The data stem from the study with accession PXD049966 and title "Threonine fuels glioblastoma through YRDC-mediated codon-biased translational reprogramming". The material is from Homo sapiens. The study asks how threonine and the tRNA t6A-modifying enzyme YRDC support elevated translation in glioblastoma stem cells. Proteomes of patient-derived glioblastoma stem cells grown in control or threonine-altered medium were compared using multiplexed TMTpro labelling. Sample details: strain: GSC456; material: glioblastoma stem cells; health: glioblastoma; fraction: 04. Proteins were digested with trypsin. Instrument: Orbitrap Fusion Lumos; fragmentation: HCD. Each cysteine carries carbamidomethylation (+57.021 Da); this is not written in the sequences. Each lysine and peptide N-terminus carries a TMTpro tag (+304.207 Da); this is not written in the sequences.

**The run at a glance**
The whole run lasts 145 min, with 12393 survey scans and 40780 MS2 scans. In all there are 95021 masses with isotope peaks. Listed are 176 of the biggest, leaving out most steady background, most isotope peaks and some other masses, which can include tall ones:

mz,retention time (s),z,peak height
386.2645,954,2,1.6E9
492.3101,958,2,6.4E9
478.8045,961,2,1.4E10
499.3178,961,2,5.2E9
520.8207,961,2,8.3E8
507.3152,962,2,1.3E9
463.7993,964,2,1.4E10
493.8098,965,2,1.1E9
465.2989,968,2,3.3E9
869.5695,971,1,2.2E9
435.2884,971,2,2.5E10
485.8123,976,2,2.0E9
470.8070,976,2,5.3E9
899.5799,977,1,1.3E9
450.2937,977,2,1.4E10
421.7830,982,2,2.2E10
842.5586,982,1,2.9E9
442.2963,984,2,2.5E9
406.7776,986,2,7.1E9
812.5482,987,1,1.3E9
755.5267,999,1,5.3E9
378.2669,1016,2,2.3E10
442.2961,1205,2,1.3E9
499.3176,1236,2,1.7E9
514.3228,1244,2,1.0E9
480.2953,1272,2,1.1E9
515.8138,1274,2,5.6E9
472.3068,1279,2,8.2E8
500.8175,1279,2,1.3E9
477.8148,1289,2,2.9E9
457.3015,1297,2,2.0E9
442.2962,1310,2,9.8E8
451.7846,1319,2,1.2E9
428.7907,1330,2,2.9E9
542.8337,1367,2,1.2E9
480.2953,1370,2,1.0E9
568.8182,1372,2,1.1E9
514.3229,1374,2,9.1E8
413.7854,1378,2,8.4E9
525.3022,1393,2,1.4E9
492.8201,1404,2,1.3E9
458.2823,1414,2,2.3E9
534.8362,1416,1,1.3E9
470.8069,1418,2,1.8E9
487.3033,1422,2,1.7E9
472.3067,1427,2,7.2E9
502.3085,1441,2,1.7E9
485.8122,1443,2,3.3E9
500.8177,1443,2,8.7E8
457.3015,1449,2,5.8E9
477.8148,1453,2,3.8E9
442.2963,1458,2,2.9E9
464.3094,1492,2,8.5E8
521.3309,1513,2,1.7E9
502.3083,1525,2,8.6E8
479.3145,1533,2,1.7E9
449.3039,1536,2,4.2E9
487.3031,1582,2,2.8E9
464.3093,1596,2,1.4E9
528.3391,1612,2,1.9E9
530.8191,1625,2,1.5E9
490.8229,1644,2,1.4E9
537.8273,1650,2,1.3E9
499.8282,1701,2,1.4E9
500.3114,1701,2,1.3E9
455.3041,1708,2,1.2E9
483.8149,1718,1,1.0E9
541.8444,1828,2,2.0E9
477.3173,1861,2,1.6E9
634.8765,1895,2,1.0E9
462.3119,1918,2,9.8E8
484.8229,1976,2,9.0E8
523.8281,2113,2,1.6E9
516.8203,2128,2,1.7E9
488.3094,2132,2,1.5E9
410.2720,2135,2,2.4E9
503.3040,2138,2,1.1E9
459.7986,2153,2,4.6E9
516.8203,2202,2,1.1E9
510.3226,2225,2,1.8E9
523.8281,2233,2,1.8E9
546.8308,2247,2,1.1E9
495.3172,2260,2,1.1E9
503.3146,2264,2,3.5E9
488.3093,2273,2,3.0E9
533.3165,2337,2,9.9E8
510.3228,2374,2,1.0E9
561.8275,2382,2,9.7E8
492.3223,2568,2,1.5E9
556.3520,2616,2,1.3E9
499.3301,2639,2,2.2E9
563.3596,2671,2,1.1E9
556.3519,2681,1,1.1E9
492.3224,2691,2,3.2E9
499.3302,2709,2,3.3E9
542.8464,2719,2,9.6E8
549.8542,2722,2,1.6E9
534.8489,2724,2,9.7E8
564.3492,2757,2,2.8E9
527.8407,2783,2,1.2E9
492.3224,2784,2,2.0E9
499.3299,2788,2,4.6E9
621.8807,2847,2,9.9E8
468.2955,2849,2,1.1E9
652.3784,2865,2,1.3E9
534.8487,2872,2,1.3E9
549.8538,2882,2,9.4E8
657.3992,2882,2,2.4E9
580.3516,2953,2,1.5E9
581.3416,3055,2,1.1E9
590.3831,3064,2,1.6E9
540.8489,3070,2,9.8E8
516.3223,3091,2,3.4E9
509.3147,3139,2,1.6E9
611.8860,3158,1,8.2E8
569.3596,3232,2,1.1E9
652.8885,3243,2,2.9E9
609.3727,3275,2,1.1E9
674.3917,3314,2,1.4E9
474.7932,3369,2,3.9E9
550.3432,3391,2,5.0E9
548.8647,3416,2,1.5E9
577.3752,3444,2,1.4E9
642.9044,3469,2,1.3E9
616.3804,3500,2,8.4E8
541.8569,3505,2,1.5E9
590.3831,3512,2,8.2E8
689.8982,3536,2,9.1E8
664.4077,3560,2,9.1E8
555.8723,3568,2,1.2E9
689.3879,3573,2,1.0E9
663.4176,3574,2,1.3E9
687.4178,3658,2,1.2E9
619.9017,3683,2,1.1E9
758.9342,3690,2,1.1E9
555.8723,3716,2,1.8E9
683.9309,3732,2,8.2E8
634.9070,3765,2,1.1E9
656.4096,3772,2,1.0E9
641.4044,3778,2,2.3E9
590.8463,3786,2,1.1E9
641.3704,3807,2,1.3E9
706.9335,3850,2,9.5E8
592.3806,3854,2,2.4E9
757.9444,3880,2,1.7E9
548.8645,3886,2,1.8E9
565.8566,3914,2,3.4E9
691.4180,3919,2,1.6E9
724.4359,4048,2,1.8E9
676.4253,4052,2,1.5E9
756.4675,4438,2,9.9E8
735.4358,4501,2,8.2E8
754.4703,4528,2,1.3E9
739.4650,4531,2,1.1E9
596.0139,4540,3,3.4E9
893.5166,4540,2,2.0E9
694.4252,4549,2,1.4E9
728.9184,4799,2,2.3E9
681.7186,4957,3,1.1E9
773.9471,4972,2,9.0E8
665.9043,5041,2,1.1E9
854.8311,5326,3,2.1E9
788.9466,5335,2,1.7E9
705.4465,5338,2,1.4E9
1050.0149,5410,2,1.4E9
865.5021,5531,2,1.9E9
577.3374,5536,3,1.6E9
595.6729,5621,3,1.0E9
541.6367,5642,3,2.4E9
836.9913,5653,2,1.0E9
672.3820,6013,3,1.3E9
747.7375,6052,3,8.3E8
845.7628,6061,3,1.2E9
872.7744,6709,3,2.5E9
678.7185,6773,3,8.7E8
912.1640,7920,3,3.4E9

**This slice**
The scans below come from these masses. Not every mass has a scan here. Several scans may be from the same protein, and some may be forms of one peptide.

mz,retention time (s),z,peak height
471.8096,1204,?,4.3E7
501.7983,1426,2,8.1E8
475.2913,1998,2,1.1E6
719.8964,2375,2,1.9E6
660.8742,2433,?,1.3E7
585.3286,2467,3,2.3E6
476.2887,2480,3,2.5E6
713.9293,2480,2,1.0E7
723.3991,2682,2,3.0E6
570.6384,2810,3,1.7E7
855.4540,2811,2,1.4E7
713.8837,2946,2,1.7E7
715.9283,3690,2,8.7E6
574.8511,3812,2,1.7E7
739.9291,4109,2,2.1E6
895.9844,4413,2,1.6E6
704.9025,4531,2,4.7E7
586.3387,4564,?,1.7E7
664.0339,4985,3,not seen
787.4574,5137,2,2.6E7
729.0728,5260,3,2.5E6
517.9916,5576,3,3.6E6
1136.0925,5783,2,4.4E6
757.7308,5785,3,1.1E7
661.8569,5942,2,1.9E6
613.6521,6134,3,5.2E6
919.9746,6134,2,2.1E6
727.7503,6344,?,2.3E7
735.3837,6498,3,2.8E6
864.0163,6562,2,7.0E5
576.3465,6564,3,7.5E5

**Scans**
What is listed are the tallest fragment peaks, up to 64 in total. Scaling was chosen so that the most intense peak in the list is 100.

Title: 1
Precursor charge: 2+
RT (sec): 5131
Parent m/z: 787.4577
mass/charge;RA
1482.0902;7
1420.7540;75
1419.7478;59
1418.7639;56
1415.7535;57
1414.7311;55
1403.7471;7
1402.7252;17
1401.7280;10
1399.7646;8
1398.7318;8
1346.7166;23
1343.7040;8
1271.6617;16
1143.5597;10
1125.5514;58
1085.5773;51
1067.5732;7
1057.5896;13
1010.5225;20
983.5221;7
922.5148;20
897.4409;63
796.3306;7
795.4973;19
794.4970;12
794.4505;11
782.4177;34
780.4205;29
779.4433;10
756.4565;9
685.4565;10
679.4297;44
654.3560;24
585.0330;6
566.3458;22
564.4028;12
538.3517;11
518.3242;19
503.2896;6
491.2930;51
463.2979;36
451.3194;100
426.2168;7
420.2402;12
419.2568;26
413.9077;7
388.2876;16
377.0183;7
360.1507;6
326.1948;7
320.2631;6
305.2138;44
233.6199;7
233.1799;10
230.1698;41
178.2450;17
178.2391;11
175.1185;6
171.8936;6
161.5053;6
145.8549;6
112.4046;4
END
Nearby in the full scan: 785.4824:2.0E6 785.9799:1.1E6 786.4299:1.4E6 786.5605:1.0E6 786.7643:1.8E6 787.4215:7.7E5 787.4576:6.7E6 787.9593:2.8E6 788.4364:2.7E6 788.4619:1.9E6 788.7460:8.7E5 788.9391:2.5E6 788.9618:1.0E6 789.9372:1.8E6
Fragment assignments: no assignments
Proposed peptides: unknown
Seems to contain ions of: WYQDLDK (2+, m/z 788.44): 451.32 -> y1; 566.35 -> y2; 654.36 -> b2; 679.43 -> y3; 782.42 -> b3; 897.44 -> b4; 922.51 -> y5; 1010.52 -> b5; 1085.58 -> y6; 1125.55 -> b6

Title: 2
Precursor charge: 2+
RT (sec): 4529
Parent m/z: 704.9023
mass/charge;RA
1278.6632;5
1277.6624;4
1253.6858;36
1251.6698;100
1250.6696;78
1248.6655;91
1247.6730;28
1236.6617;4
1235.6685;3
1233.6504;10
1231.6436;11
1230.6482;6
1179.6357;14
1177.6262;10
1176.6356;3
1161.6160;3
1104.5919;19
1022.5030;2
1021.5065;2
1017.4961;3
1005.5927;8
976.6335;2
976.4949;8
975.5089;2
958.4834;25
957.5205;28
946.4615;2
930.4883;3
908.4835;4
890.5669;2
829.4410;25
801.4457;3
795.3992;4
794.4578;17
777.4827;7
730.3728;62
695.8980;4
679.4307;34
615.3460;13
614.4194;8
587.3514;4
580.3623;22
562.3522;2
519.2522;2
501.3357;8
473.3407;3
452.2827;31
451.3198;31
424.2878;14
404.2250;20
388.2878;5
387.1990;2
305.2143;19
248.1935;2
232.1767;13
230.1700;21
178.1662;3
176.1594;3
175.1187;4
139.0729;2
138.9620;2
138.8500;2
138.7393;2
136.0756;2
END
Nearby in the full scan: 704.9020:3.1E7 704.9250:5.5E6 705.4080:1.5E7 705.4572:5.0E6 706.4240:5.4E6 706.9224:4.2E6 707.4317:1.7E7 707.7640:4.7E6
Fragment assignments: 175.12 -> y1 +R; 404.23 -> y3 +QT; 519.25 -> y4 +D; 795.40 -> y6 +YI; 908.48 -> y7 +I; 501.34 -> b2 +PV; 614.42 -> b3 +I; 777.48 -> b4 +Y; 890.57 -> b5 +I; 1005.59 -> b6 +D; 387.20 -> y3-17; 473.34 -> a2; 695.90 -> precursor-18^2; 136.08 -> immonium Y; 305.21 -> intact tag
Proposed peptides: {"PVIYIDQTR": "favoured"}
From: Amine oxidase [flavin-containing] B (MAOB, P27338), if the peptide is right

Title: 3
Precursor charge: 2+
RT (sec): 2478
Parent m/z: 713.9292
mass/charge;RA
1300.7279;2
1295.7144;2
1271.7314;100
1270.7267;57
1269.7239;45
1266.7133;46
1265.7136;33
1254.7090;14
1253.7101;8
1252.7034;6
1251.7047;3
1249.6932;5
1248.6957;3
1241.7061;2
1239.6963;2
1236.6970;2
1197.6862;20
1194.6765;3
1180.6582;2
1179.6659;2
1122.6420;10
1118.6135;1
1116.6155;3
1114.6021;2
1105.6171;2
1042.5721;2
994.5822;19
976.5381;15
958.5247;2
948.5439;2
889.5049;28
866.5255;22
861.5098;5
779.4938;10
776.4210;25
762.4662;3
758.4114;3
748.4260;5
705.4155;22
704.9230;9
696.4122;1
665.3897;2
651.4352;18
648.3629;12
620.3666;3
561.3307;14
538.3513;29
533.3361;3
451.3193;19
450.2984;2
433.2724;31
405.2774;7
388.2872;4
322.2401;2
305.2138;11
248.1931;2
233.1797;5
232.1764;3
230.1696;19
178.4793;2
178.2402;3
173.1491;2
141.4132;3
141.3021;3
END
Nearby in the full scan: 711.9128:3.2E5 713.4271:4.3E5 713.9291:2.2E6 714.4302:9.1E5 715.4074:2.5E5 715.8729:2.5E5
Fragment assignments: 451.32 -> y1 +K; 538.35 -> y2 +S; 651.44 -> y3 +L; 779.49 -> y4 +Q; 866.53 -> y5 +S; 994.58 -> y6 +Q; 433.27 -> b1 +Q; 561.33 -> b2 +Q; 648.36 -> b3 +S; 776.42 -> b4 +Q; 889.50 -> b5 +L; 976.54 -> b6 +S; 762.47 -> y4-17; 758.41 -> b4-18; 958.52 -> b6-18; 405.28 -> a1; 533.34 -> a2; 620.37 -> a3; 748.43 -> a4; 861.51 -> a5; 948.54 -> a6; 704.92 -> precursor-18^2; 705.42 -> precursor-17^2; 305.21 -> intact tag
Proposed peptides: {"QQSQLSK": "secure"}
From: Tubulin-specific chaperone E (TBCE, Q15813)

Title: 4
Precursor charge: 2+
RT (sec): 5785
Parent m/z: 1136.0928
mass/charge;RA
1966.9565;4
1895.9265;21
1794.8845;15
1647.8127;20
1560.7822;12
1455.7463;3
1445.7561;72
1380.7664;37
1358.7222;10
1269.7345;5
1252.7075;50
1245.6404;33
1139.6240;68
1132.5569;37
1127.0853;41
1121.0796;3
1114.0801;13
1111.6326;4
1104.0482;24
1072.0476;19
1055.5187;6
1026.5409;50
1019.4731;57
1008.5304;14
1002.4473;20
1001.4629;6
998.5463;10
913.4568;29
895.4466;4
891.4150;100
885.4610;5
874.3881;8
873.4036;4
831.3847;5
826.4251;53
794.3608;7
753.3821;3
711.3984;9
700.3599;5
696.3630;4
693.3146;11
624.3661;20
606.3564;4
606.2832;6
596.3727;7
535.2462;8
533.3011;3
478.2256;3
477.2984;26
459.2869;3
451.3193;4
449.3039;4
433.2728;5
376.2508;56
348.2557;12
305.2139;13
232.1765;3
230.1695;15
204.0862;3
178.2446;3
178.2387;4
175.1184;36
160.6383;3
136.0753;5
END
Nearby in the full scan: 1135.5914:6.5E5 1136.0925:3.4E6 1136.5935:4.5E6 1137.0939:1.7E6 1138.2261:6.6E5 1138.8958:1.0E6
Fragment assignments: 175.12 -> y1 +R; 478.23 -> y4 +STD; 535.25 -> y5 +G; 606.28 -> y6 +A; 693.31 -> y7 +S; 794.36 -> y8 +T; 891.42 -> y9 +P; 1019.47 -> y10 +Q; 1132.56 -> y11 +I; 1245.64 -> y12 +L; 1358.72 -> y13 +L; 1445.76 -> y14 +S; 1560.78 -> y15 +D; 1647.81 -> y16 +S; 1794.88 -> y17 +F; 1895.93 -> y18 +T; 376.25 -> b1 +A; 477.30 -> b2 +T; 624.37 -> b3 +F; 711.40 -> b4 +S; 826.43 -> b5 +D; 913.46 -> b6 +S; 1026.54 -> b7 +L; 1139.62 -> b8 +L; 1252.71 -> b9 +I; 1380.77 -> b10 +Q; 873.40 -> y9-18; 874.39 -> y9-17; 1001.46 -> y10-18; 1002.45 -> y10-17; 459.29 -> b2-18; 606.36 -> b3-18; 895.45 -> b6-18; 1008.53 -> b7-18; 348.26 -> a1; 449.30 -> a2; 596.37 -> a3; 885.46 -> a6; 998.55 -> a7; 1111.63 -> a8; 1127.09 -> precursor-18^2; 305.21 -> intact tag
Proposed peptides: {"ATFSDSLLIQPTSAGSTDR": "secure"}
From: Isoform 4 of Microtubule-associated protein 2 (MAP2, P11137-4)

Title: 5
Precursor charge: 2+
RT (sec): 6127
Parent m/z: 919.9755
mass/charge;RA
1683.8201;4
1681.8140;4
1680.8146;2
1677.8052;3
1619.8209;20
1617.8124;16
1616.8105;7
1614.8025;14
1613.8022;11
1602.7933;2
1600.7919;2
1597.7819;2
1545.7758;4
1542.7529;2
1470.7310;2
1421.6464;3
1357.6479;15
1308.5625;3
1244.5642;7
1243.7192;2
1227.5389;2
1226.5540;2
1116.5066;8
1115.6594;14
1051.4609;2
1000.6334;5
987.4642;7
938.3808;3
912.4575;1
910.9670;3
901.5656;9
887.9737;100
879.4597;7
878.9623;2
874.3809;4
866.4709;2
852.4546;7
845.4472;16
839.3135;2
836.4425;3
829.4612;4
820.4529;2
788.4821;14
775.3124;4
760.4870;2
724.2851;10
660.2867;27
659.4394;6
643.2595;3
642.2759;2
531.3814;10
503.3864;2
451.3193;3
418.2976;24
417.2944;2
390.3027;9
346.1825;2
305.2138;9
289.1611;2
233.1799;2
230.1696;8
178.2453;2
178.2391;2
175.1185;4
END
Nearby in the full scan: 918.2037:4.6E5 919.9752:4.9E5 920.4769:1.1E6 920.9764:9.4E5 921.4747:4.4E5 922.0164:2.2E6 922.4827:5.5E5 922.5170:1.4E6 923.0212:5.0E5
Fragment assignments: 175.12 -> y1 +R; 289.16 -> y2 +N; 724.29 -> y5 +QCM[+15.9949]; 839.31 -> y6 +D; 938.38 -> y7 +V; 1051.46 -> y8 +I; 1308.56 -> y10 +QE; 1421.65 -> y11 +L; 418.30 -> b1 +L; 531.38 -> b2 +L; 659.44 -> b3 +Q; 788.48 -> b4 +E; 901.57 -> b5 +I; 1000.63 -> b6 +V; 1115.66 -> b7 +D; 1243.72 -> b8 +Q; 660.29 -> y5-64; 775.31 -> y6-64; 874.38 -> y7-64; 987.46 -> y8-64; 1116.51 -> y9-64; 1244.56 -> y10-64; 1357.65 -> y11-64; 390.30 -> a1; 503.39 -> a2; 760.49 -> a4; 887.97 -> precursor-64^2; 910.97 -> precursor-18^2; 305.21 -> intact tag
Proposed peptides: {"LLQEIVDQCM[+15.9949]NR": "secure"}
From: Serine palmitoyltransferase 1 (SPTLC1, O15269)

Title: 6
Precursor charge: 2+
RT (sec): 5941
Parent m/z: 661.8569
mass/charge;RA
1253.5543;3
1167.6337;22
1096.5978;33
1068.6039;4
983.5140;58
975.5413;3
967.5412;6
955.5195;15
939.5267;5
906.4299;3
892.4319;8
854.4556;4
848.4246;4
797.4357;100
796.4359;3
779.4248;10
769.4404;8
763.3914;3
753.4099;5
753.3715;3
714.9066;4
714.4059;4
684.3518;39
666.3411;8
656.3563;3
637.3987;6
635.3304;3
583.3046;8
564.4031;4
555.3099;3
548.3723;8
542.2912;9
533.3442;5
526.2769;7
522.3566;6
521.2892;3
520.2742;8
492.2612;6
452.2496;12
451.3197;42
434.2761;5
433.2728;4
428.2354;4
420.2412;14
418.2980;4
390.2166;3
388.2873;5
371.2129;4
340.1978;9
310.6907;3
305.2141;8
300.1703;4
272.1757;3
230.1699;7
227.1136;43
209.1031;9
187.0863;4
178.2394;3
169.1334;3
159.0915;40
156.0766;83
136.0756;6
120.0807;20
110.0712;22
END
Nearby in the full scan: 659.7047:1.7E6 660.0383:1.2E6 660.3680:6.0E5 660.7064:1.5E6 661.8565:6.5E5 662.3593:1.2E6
Fragment assignments: 156.08 -> y1 +H; 227.11 -> y2 +A; 340.20 -> y3 +L; 526.28 -> y4 +W; 420.24 -> b1 +D; 583.30 -> b2 +Y; 684.35 -> b3 +T; 797.44 -> b4 +I; 983.51 -> b5 +W; 1096.60 -> b6 +L; 1167.63 -> b7 +A; 209.10 -> y2-18; 666.34 -> b3-18; 779.42 -> b4-18; 555.31 -> a2; 656.36 -> a3; 769.44 -> a4; 955.52 -> a5; 1068.60 -> a6; 272.18 -> internal IW-28; 300.17 -> internal IW; 110.07 -> immonium H; 136.08 -> immonium Y; 159.09 -> immonium W; 305.21 -> intact tag
Proposed peptides: {"DYTIWLAH": "secure"}
From: Sortilin (SORT1, Q99523)

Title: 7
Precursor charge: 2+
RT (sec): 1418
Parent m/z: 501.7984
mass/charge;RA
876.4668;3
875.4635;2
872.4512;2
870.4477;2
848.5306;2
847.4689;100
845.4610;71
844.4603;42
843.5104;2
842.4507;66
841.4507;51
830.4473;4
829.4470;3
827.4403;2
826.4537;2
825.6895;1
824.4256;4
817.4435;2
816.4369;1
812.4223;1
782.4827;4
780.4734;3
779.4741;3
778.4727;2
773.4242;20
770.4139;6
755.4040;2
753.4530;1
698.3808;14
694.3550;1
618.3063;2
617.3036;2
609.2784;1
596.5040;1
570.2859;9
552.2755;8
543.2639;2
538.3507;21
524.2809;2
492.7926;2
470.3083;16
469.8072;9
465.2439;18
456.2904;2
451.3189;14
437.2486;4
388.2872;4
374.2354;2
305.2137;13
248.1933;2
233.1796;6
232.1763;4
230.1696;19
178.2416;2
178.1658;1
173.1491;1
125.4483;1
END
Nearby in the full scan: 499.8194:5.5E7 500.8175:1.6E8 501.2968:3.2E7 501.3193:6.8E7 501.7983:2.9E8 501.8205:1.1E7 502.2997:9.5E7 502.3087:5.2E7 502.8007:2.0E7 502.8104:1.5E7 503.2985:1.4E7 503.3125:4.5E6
Fragment assignments: no assignments
Proposed peptides: no peptide assigned

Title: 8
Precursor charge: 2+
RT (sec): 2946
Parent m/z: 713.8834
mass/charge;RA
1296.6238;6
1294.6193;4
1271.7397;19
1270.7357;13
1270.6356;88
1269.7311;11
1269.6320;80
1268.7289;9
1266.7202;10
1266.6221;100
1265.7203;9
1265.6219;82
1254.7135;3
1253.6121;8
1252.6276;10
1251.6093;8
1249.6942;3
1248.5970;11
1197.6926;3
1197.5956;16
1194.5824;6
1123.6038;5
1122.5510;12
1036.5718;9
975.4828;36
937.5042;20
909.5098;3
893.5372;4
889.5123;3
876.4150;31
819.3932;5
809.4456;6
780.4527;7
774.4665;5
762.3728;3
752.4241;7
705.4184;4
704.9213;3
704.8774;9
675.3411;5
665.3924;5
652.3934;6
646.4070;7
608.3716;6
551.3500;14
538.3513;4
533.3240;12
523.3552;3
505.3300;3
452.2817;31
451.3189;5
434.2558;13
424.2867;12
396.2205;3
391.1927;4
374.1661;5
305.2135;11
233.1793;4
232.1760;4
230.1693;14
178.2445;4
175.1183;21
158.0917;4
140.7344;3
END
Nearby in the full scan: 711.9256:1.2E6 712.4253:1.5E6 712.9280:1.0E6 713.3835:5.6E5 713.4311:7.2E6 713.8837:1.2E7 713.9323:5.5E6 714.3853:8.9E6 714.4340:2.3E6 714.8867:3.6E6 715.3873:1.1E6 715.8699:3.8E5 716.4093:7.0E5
Fragment assignments: 175.12 -> y1 +R; 391.19 -> y3 +SE; 675.34 -> y6 +GQV; 762.37 -> y7 +S; 819.39 -> y8 +G; 876.42 -> y9 +G; 975.48 -> y10 +V; 452.28 -> b1 +F; 551.35 -> b2 +V; 608.37 -> b3 +G; 665.39 -> b4 +G; 752.42 -> b5 +S; 809.45 -> b6 +G; 937.50 -> b7 +Q; 1036.57 -> b8 +V; 1123.60 -> b9 +S; 158.09 -> y1-17; 374.17 -> y3-17; 424.29 -> a1; 523.36 -> a2; 909.51 -> a7; 704.88 -> precursor-18^2; 305.21 -> intact tag
Proposed peptides: {"FVGGSGQVSER": "secure"}
From: Amine oxidase [flavin-containing] B (MAOB, P27338) (or a close relative)

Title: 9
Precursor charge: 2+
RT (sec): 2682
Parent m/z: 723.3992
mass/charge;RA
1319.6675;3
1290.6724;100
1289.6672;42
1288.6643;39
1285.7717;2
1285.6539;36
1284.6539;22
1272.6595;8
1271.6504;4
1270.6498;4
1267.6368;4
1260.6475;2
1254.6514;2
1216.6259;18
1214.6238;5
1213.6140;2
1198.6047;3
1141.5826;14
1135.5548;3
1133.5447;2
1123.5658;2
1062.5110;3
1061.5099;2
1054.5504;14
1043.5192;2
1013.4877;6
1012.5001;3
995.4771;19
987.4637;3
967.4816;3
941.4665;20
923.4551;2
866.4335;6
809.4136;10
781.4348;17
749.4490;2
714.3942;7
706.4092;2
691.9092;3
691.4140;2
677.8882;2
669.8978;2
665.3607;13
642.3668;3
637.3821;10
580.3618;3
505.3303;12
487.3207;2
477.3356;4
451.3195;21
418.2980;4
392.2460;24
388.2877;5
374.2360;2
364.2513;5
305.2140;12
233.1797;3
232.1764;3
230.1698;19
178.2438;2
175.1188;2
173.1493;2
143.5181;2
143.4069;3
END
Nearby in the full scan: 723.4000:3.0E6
Fragment assignments: 451.32 -> y1 +K; 580.36 -> y2 +E; 637.38 -> y3 +G; 781.43 -> y5 +GS; 941.47 -> y6 +C; 1054.55 -> y7 +L; 392.25 -> b1 +S; 505.33 -> b2 +L; 665.36 -> b3 +C; 809.41 -> b5 +GS; 866.43 -> b6 +G; 995.48 -> b7 +E; 706.41 -> y4-18; 923.46 -> y6-18; 487.32 -> b2-18; 364.25 -> a1; 477.34 -> a2; 967.48 -> a7; 714.39 -> precursor-18^2; 305.21 -> intact tag
Proposed peptides: {"SLCGSGEK": "secure"}
From: Nucleolar MIF4G domain-containing protein 1 (NOM1, Q5C9Z4)

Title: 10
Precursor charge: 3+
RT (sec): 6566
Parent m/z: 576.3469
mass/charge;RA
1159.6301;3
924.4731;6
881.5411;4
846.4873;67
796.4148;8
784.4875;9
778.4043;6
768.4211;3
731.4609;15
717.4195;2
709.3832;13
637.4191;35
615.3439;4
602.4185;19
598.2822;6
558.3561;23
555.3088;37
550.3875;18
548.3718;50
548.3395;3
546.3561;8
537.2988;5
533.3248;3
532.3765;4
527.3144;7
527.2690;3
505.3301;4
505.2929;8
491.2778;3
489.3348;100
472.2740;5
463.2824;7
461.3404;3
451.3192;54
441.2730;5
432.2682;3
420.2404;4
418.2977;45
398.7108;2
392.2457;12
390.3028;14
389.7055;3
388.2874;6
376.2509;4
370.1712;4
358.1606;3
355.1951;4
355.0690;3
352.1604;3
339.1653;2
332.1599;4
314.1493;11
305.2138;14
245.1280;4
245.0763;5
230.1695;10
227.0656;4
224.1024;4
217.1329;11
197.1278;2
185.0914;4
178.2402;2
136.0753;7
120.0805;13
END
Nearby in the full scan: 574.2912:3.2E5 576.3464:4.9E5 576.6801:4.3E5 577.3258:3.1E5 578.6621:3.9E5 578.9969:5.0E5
Fragment assignments: 451.32 -> y1 +K; 550.39 -> y2 +V; 637.42 -> y3 +S; 784.49 -> y4 +F; 881.54 -> y5 +P; 441.27 -> y5^2; 418.30 -> b1 +I; 489.33 -> b2 +A; 602.42 -> b3 +I; 731.46 -> b4 +E; 846.49 -> b5 +D; 532.38 -> y2-18; 432.27 -> y5-18^2; 1159.63 -> b8-18; 390.30 -> a1; 461.34 -> a2; 217.13 -> internal PF-28; 227.07 -> internal ED-18; 245.08 -> internal ED; 245.13 -> internal PF; 314.15 -> internal PFS-18; 332.16 -> internal PFS; 358.16 -> internal IED; 120.08 -> immonium F; 305.21 -> intact tag
Proposed peptides: {"IAIEDPFSVK": "secure"}
From: Terminal uridylyltransferase 4 (TUT4, Q5TAX3)

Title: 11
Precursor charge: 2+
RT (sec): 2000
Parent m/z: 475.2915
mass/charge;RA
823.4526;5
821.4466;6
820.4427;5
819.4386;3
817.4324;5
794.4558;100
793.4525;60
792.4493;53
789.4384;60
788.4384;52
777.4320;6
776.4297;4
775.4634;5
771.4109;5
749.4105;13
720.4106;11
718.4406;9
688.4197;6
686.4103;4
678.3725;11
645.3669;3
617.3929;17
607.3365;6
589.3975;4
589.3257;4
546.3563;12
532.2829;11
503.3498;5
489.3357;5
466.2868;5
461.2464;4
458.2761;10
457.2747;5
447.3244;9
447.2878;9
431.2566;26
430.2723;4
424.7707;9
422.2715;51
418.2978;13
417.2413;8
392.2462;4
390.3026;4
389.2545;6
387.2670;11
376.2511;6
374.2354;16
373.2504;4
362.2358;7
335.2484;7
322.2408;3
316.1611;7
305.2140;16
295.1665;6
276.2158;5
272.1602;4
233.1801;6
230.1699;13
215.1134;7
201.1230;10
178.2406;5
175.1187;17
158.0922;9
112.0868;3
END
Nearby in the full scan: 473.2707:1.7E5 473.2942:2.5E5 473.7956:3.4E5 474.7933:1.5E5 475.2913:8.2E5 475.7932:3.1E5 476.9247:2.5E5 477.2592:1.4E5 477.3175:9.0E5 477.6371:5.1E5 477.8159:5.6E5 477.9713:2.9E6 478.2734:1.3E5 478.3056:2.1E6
Fragment assignments: 175.12 -> y1 +R; 461.25 -> y5; 532.28 -> y6 +A; 418.30 -> b1 +L; 489.34 -> b2 +A; 546.36 -> b3 +G; 617.39 -> b4 +A; 718.44 -> b5 +T; 775.46 -> b6 +G; 158.09 -> y1-17; 215.11 -> y2-17; 316.16 -> y3-17; 390.30 -> a1; 589.40 -> a4; 466.29 -> precursor-18^2; 112.09 -> immonium R-17; 305.21 -> intact tag
Proposed peptides: {"LAGATGR": "probable"}
From: Peroxisomal 2,4-dienoyl-CoA reductase [(3E)-enoyl-CoA-producing] (DECR2, Q9NUI1)

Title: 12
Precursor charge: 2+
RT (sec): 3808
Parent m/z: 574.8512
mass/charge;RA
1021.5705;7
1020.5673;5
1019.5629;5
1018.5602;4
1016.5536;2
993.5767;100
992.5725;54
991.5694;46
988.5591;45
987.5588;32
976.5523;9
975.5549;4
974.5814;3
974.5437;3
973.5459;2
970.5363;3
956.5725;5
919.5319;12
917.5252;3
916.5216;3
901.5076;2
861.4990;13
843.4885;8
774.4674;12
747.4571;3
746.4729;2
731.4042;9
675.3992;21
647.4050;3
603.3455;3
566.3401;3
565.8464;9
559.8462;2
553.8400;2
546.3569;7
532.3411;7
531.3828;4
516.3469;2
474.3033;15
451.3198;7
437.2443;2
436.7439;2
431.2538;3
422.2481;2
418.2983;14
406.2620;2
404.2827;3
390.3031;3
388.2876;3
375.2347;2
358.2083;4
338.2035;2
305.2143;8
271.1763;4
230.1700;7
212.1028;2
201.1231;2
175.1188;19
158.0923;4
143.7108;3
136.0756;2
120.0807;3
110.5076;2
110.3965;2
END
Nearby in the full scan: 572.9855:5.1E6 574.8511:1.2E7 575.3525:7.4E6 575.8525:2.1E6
Fragment assignments: 175.12 -> y1 +R; 375.23 -> y3 +SL; 474.30 -> y4 +V; 603.35 -> y5 +E; 731.40 -> y6 +Q; 418.30 -> b1 +L; 546.36 -> b2 +Q; 675.40 -> b3 +E; 774.47 -> b4 +V; 861.50 -> b5 +S; 974.58 -> b6 +L; 158.09 -> y1-17; 271.18 -> y2-17; 358.21 -> y3-17; 843.49 -> b5-18; 956.57 -> b6-18; 390.30 -> a1; 647.41 -> a3; 746.47 -> a4; 565.85 -> precursor-18^2; 566.34 -> precursor-17^2; 305.21 -> intact tag
Proposed peptides: {"LQEVSLR": "secure"}
From: Tubulin-specific chaperone E (TBCE, Q15813) (or a close relative)

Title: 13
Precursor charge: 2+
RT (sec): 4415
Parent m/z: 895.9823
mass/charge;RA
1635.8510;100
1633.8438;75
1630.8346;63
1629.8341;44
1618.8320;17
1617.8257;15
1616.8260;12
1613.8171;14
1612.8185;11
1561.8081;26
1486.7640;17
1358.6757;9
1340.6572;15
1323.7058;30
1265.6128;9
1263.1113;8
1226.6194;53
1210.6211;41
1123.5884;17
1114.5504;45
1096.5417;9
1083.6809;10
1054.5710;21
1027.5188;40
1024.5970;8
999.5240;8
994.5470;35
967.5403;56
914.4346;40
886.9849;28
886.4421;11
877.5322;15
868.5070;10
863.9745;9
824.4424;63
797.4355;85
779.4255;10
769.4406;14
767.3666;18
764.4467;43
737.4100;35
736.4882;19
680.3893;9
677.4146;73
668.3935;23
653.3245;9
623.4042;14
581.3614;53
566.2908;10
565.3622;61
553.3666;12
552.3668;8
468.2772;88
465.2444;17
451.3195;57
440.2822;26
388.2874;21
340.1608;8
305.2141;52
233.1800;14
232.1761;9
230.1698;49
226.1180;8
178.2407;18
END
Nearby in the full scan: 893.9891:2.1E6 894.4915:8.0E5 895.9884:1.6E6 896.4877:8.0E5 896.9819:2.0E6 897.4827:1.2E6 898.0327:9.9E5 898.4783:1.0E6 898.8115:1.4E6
Fragment assignments: 451.32 -> y1 +K; 677.41 -> y3 +PE; 764.45 -> y4 +S; 877.53 -> y5 +L; 1024.60 -> y6 +F; 465.24 -> b1 +C; 566.29 -> b2 +T; 653.32 -> b3 +S; 767.37 -> b4 +N; 914.43 -> b5 +F; 1027.52 -> b6 +L; 1114.55 -> b7 +S; 1340.66 -> b9 +PE; 1096.54 -> b7-18; 886.44 -> a5; 999.52 -> a6; 886.98 -> precursor-18^2; 305.21 -> intact tag
Proposed peptides: {"CTSNFLSPEK": "secure"}
From: Sortilin (SORT1, Q99523)

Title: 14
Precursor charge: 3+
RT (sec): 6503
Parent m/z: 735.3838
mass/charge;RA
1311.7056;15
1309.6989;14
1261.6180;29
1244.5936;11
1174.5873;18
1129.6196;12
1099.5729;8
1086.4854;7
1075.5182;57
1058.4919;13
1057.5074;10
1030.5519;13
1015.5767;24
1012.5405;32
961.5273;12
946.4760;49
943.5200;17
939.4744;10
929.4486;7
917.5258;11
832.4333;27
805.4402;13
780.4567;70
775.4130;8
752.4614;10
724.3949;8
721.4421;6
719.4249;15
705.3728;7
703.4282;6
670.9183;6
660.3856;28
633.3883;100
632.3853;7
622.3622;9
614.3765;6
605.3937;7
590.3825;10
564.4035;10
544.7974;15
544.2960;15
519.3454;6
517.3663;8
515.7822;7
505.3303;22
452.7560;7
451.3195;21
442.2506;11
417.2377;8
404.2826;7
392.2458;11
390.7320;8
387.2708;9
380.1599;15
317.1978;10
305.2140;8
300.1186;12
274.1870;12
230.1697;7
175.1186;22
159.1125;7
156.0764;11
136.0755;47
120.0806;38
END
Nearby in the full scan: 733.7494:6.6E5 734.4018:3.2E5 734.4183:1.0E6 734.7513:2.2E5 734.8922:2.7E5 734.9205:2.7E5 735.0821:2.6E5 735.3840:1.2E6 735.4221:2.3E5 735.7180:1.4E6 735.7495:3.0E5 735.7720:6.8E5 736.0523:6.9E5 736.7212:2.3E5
Fragment assignments: 175.12 -> y1 +R; 274.19 -> y2 +V; 387.27 -> y3 +L; 660.39 -> y5 +CL; 775.41 -> y6 +D; 832.43 -> y7 +G; 946.48 -> y8 +N; 1075.52 -> y9 +E; 1174.59 -> y10 +V; 1261.62 -> y11 +S; 392.25 -> b1 +S; 505.33 -> b2 +L; 633.39 -> b3 +Q; 780.46 -> b4 +F; 943.52 -> b5 +Y; 1030.55 -> b6 +S; 1129.62 -> b7 +V; 929.45 -> y8-17; 1057.51 -> y9-18; 1058.49 -> y9-17; 1244.59 -> y11-17; 1012.54 -> b6-18; 605.39 -> a3; 752.46 -> a4; 120.08 -> immonium F; 136.08 -> immonium Y; 305.21 -> intact tag
Proposed peptides: {"SLQFYSVENGDCLLVR": "secure"}
From: Tubulin-specific chaperone E (TBCE, Q15813)

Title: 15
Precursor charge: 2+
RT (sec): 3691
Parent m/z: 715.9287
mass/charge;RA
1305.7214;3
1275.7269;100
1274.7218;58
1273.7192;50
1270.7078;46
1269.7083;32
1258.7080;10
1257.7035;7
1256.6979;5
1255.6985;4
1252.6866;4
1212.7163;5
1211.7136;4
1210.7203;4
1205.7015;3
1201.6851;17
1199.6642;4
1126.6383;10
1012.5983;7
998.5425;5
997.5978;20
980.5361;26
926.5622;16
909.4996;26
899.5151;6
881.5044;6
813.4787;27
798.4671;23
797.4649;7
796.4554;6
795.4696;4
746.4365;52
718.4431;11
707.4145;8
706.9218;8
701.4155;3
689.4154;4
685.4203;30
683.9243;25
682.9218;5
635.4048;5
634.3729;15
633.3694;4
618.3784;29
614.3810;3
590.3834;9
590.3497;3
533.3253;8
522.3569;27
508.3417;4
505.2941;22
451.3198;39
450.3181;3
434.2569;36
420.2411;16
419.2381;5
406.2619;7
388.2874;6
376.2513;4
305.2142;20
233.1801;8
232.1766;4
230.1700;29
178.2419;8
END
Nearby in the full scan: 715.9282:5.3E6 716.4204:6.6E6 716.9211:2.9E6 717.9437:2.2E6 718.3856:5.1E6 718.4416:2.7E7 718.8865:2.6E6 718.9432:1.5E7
Fragment assignments: 451.32 -> y1 +K; 522.36 -> y2 +A; 685.42 -> y3 +Y; 813.48 -> y4 +Q; 926.56 -> y5 +L; 997.60 -> y6 +A; 434.26 -> b1 +E; 505.29 -> b2 +A; 618.38 -> b3 +L; 746.44 -> b4 +Q; 909.50 -> b5 +Y; 980.54 -> b6 +A; 795.47 -> y4-18; 796.46 -> y4-17; 406.26 -> a1; 590.38 -> a3; 718.44 -> a4; 881.50 -> a5; 706.92 -> precursor-18^2; 707.41 -> precursor-17^2; 305.21 -> intact tag
Proposed peptides: {"EALQYAK": "secure"}
From: E3 ubiquitin-protein transferase RMND5A (RMND5A, Q9H871)

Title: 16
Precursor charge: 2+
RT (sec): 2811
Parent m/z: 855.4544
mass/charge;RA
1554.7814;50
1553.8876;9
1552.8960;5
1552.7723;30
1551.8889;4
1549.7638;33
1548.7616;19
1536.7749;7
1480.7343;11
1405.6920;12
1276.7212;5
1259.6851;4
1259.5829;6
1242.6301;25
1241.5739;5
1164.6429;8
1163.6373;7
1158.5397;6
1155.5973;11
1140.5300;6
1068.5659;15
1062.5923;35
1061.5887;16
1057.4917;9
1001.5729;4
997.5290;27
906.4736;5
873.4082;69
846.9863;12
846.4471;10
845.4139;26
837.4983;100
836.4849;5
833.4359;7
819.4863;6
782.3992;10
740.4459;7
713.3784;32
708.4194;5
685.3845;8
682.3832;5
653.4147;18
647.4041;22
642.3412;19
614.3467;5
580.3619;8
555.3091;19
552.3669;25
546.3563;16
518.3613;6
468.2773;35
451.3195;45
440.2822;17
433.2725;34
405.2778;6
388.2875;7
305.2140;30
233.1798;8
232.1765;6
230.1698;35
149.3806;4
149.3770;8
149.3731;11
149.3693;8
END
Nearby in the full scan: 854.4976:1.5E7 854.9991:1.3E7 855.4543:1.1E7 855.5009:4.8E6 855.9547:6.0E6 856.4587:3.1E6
Fragment assignments: 451.32 -> y1 +K; 552.37 -> y2 +T; 653.41 -> y3 +T; 740.45 -> y4 +S; 837.50 -> y5 +P; 997.53 -> y6 +C; 1068.57 -> y7 +A; 1155.60 -> y8 +S; 1242.63 -> y9 +S; 468.28 -> b1 +Y; 555.31 -> b2 +S; 642.34 -> b3 +S; 713.38 -> b4 +A; 873.41 -> b5 +C; 1057.49 -> b7 +PS; 1158.54 -> b8 +T; 1259.58 -> b9 +T; 819.49 -> y5-18; 1140.53 -> b8-18; 1241.57 -> b9-18; 440.28 -> a1; 614.35 -> a3; 685.38 -> a4; 845.41 -> a5; 846.45 -> precursor-18^2; 305.21 -> intact tag
Proposed peptides: {"YSSACPSTTK": "secure"}
From: Isoform 4 of Microtubule-associated protein 2 (MAP2, P11137-4)

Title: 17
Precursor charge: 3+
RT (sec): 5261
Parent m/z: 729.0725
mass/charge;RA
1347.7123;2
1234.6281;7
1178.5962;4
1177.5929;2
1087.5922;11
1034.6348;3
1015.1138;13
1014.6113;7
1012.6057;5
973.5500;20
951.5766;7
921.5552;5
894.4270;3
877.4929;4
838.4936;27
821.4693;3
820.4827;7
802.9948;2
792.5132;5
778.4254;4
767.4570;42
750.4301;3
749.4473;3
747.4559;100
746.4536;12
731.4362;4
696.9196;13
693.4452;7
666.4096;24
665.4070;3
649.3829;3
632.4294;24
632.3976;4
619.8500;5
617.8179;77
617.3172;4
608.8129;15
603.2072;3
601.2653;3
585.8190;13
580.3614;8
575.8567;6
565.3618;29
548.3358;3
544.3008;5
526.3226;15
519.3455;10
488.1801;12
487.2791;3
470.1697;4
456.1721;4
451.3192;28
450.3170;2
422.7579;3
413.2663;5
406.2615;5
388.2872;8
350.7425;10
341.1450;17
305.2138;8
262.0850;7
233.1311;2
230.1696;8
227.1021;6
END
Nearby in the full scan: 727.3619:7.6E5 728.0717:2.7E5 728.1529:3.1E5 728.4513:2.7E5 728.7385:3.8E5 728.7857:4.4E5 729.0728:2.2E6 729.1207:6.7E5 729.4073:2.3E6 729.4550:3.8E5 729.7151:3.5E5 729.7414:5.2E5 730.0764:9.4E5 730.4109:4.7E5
Fragment assignments: 451.32 -> y1 +K; 565.36 -> y2 +N; 666.41 -> y3 +T; 767.46 -> y4 +T; 838.49 -> y5 +A; 951.58 -> y6 +L; 406.26 -> b1 +T; 519.35 -> b2 +L; 632.43 -> b3 +I; 747.46 -> b4 +D; 973.55 -> b6 +PE; 1087.59 -> b7 +N; 1234.63 -> b8 +M[+15.9949]; 1347.71 -> b9 +L; 548.34 -> y2-17; 649.38 -> y3-17; 749.45 -> y4-18; 750.43 -> y4-17; 820.48 -> y5-18; 821.47 -> y5-17; 227.10 -> internal PE; 262.09 -> internal NM[+15.9949]; 341.15 -> internal PEN; 456.17 -> internal DPEN; 488.18 -> internal PENM[+15.9949]; 601.27 -> internal PENM[+15.9949]L; 305.21 -> intact tag
Proposed peptides: {"TLIDPENM[+15.9949]LATTNK": "secure"}
From: Serine/threonine-protein phosphatase 4 regulatory subunit 3B (PPP4R3B, Q5MIZ7)

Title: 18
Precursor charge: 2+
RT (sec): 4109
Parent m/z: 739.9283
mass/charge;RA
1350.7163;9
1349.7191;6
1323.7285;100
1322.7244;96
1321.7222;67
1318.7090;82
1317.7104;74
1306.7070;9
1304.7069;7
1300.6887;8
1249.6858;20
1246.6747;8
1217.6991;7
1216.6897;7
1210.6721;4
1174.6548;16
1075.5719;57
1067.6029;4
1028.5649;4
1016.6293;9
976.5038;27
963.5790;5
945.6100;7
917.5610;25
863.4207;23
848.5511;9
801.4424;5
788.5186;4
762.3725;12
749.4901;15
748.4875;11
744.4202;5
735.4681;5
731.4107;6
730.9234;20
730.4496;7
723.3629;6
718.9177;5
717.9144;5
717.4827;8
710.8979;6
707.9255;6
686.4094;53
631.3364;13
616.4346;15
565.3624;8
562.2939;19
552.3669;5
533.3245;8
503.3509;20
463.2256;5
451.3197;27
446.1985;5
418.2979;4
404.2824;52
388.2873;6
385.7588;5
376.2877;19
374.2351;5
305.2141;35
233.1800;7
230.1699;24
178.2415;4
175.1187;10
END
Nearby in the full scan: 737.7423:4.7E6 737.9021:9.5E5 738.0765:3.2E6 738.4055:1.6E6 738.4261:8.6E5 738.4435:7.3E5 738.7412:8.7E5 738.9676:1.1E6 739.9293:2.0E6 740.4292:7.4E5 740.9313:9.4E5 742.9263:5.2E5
Fragment assignments: 175.12 -> y1 +R; 463.23 -> y5; 562.29 -> y6 +V; 762.37 -> y8 +AE; 863.42 -> y9 +T; 976.50 -> y10 +L; 1075.57 -> y11 +V; 404.28 -> b1 +V; 503.35 -> b2 +V; 616.43 -> b3 +L; 717.48 -> b4 +T; 788.52 -> b5 +A; 917.56 -> b6 +E; 1016.63 -> b7 +V; 1217.70 -> b10 +SGG; 446.20 -> y5-17; 376.29 -> a1; 730.92 -> precursor-18^2; 731.41 -> precursor-17^2; 305.21 -> intact tag
Proposed peptides: {"VVLTAEVSGGSR": "secure"}
From: Sortilin (SORT1, Q99523)

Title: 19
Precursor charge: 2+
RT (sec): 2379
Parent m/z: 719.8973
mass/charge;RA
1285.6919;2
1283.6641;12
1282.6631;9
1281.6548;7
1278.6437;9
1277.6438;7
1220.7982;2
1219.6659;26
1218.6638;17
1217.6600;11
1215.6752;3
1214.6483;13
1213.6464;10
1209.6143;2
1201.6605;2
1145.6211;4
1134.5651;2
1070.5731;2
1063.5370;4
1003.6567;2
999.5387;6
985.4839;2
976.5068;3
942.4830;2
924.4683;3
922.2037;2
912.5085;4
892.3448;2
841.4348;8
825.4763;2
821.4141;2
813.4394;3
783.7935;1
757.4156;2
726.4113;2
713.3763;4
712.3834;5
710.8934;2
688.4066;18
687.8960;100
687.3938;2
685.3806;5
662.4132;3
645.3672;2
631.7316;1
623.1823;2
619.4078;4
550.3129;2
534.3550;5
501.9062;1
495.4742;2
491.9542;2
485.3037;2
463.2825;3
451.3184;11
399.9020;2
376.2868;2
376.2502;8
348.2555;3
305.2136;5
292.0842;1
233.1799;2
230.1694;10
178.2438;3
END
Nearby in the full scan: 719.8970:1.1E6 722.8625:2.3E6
Fragment assignments: 451.32 -> y1 +K; 726.41 -> y3 +QM[+15.9949]; 976.51 -> y5 +SY; 1063.54 -> y6 +S; 376.25 -> b1 +A; 463.28 -> b2 +S; 550.31 -> b3 +S; 713.38 -> b4 +Y; 841.43 -> b5 +Q; 534.36 -> y2-64; 662.41 -> y3-64; 825.48 -> y4-64; 912.51 -> y5-64; 999.54 -> y6-64; 924.47 -> b6-64; 348.26 -> a1; 685.38 -> a4; 813.44 -> a5; 687.90 -> precursor-64^2; 710.89 -> precursor-18^2; 305.21 -> intact tag
Proposed peptides: {"ASSYQM[+15.9949]K": "probable"}
From: Terminal uridylyltransferase 4 (TUT4, Q5TAX3)

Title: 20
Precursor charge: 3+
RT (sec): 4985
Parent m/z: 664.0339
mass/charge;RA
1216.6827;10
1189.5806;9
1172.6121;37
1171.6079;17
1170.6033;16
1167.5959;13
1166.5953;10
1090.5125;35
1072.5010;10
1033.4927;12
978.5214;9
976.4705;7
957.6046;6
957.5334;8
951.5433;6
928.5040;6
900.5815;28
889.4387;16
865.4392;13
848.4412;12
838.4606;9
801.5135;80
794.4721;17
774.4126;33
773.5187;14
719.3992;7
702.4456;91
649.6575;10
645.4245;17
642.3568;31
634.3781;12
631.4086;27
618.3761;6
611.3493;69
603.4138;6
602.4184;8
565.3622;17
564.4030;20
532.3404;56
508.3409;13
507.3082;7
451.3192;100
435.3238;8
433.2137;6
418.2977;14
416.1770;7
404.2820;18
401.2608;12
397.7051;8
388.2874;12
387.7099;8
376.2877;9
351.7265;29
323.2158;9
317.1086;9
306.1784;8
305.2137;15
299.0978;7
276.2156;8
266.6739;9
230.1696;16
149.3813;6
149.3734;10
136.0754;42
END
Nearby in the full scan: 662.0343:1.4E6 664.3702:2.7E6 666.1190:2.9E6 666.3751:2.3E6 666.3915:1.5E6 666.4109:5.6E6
Fragment assignments: 451.32 -> y1 +K; 611.35 -> y2 +C; 306.18 -> y2^2; 774.41 -> y3 +Y; 387.71 -> y3^2; 889.44 -> y4 +D; 976.47 -> y5 +S; 1033.49 -> y6 +G; 1090.51 -> y7 +G; 1189.58 -> y8 +V; 404.28 -> b1 +V; 532.34 -> b2 +Q; 645.42 -> b3 +I; 702.45 -> b4 +G; 801.51 -> b5 +V; 900.58 -> b6 +V; 957.60 -> b7 +G; 1216.68 -> b10 +GSD; 1072.50 -> y7-18; 376.29 -> a1; 773.52 -> a5; 317.11 -> internal GGSD; 136.08 -> immonium Y; 305.21 -> intact tag
Proposed peptides: {"VQIGVVGGSDYCK": "secure"}
From: Phosphomannomutase 1 (PMM1, Q92871)

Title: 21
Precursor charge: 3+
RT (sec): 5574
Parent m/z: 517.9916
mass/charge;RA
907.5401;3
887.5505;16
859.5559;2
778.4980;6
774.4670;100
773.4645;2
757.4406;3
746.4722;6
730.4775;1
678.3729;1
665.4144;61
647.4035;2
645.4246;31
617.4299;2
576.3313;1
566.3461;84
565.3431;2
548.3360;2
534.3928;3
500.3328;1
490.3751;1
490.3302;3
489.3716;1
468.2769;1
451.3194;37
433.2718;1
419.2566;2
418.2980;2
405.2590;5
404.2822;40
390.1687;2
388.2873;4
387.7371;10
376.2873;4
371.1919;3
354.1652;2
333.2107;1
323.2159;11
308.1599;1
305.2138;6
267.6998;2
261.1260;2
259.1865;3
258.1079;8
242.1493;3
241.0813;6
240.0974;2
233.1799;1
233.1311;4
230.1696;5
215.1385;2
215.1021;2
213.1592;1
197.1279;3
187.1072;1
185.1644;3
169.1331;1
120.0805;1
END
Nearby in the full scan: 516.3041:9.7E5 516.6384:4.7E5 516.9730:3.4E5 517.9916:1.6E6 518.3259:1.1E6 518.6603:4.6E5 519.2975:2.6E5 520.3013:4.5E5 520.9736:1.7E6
Fragment assignments: 451.32 -> y1 +K; 566.35 -> y2 +D; 665.41 -> y3 +V; 333.21 -> y3^2; 778.50 -> y4 +I; 907.54 -> y5 +E; 404.28 -> b1 +V; 645.42 -> b3 +IQ; 774.47 -> b4 +E; 887.55 -> b5 +I; 548.34 -> y2-18; 647.40 -> y3-18; 757.44 -> b4-17; 376.29 -> a1; 489.37 -> a2; 617.43 -> a3; 746.47 -> a4; 859.56 -> a5; 185.16 -> internal IV-28; 187.11 -> internal VD-28; 213.16 -> internal IV; 215.10 -> internal VD; 240.10 -> internal QE-18; 242.15 -> internal IQ; 258.11 -> internal QE; 371.19 -> internal IQE; 305.21 -> intact tag
Proposed peptides: {"VIQEIVDK": "secure"}
From: RNA-binding protein FXR1 (FXR1, P51114) (or a close relative)

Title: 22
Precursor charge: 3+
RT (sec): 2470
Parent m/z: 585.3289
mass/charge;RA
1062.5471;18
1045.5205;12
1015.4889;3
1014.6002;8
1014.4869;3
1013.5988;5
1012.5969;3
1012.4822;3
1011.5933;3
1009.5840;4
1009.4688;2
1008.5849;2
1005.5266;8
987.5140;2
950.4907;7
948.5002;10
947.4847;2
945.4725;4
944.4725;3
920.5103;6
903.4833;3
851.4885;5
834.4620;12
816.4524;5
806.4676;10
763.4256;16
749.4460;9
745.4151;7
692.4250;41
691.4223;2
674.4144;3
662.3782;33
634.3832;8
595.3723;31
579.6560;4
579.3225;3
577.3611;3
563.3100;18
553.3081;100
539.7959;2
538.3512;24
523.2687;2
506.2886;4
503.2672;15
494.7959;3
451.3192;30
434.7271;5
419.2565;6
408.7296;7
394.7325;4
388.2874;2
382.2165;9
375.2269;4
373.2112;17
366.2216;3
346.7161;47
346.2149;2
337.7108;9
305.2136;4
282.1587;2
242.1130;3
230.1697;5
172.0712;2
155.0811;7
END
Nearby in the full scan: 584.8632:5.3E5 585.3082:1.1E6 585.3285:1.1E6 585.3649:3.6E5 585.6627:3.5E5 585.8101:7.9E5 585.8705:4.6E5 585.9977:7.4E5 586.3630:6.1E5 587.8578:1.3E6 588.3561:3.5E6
Fragment assignments: 451.32 -> y1 +K; 538.35 -> y2 +S; 595.37 -> y3 +G; 692.43 -> y4 +P; 346.72 -> y4^2; 749.45 -> y5 +G; 375.23 -> y5^2; 806.47 -> y6 +G; 920.51 -> y7 +N; 419.26 -> b1 +N; 506.29 -> b2 +S; 563.31 -> b3 +G; 662.38 -> b4 +V; 763.43 -> b5 +T; 834.46 -> b6 +A; 948.50 -> b7 +N; 1005.53 -> b8 +G; 1062.55 -> b9 +G; 577.36 -> y3-18; 674.41 -> y4-18; 337.71 -> y4-18^2; 366.22 -> y5-18^2; 394.73 -> y6-18^2; 903.48 -> y7-17; 745.42 -> b5-18; 816.45 -> b6-18; 987.51 -> b8-18; 1045.52 -> b9-17; 634.38 -> a4; 579.32 -> precursor-18^3; 579.66 -> precursor-17^3; 155.08 -> internal GP; 172.07 -> internal NG; 242.11 -> internal PGS; 305.21 -> intact tag
Proposed peptides: {"NSGVTANGGPGSK": "secure"}
From: Rho guanine nucleotide exchange factor TIAM1 (TIAM1, Q13009)

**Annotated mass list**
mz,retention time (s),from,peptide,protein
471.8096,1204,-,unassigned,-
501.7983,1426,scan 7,unassigned,-
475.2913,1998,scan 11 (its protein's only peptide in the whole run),LAGATGR,DECR2 (rests on one peptide)
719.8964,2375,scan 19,ASSYQM[+15.9949]K,TUT4
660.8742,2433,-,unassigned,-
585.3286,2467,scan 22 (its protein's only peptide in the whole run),NSGVTANGGPGSK,TIAM1 (rests on one peptide)
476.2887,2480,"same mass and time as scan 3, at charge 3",QQSQLSK,TBCE
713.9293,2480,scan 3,QQSQLSK,TBCE
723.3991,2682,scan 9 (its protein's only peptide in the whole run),SLCGSGEK,NOM1 (rests on one peptide)
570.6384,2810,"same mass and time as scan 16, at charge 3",YSSACPSTTK,MAP2
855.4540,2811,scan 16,YSSACPSTTK,MAP2
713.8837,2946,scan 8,FVGGSGQVSER,MAOB (or a close relative)
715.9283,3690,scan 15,EALQYAK,RMND5A
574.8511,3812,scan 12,LQEVSLR,TBCE (or a close relative)
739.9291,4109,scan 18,VVLTAEVSGGSR,SORT1
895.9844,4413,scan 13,CTSNFLSPEK,SORT1
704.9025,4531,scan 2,PVIYIDQTR (uncertain),"MAOB, if the peptide is right"
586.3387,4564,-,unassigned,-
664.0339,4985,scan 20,VQIGVVGGSDYCK,PMM1
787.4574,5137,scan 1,unassigned,-
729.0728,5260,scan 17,TLIDPENM[+15.9949]LATTNK,PPP4R3B
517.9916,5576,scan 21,VIQEIVDK,FXR1 (or a close relative)
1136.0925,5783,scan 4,ATFSDSLLIQPTSAGSTDR,MAP2
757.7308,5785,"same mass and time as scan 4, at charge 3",ATFSDSLLIQPTSAGSTDR,MAP2
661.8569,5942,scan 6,DYTIWLAH,SORT1
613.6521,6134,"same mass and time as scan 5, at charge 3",LLQEIVDQCM[+15.9949]NR,SPTLC1
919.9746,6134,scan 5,LLQEIVDQCM[+15.9949]NR,SPTLC1
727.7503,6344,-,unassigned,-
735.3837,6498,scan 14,SLQFYSVENGDCLLVR,TBCE
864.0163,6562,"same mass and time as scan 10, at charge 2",IAIEDPFSVK,TUT4
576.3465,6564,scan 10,IAIEDPFSVK,TUT4

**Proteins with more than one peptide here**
- Scans 3, 12 and 14: 3 peptides of Tubulin-specific chaperone E (TBCE, Q15813). These scans cover residues 122-135 and 511-526 of its 527 residues. 1 of the peptides could also come from a close relative.
- Scans 4 and 16: 2 peptides of Isoform 4 of Microtubule-associated protein 2 (MAP2, P11137-4). These scans cover residues 191-200 and 202-220 of its 559 residues.
- Scans 6, 13 and 18: 3 peptides of Sortilin (SORT1, Q99523). These scans cover residues 182-193, 616-623 and 740-749 of its 831 residues.
- Scans 10 and 19: 2 peptides of Terminal uridylyltransferase 4 (TUT4, Q5TAX3). These scans cover residues 143-149 and 671-680 of its 1644 residues.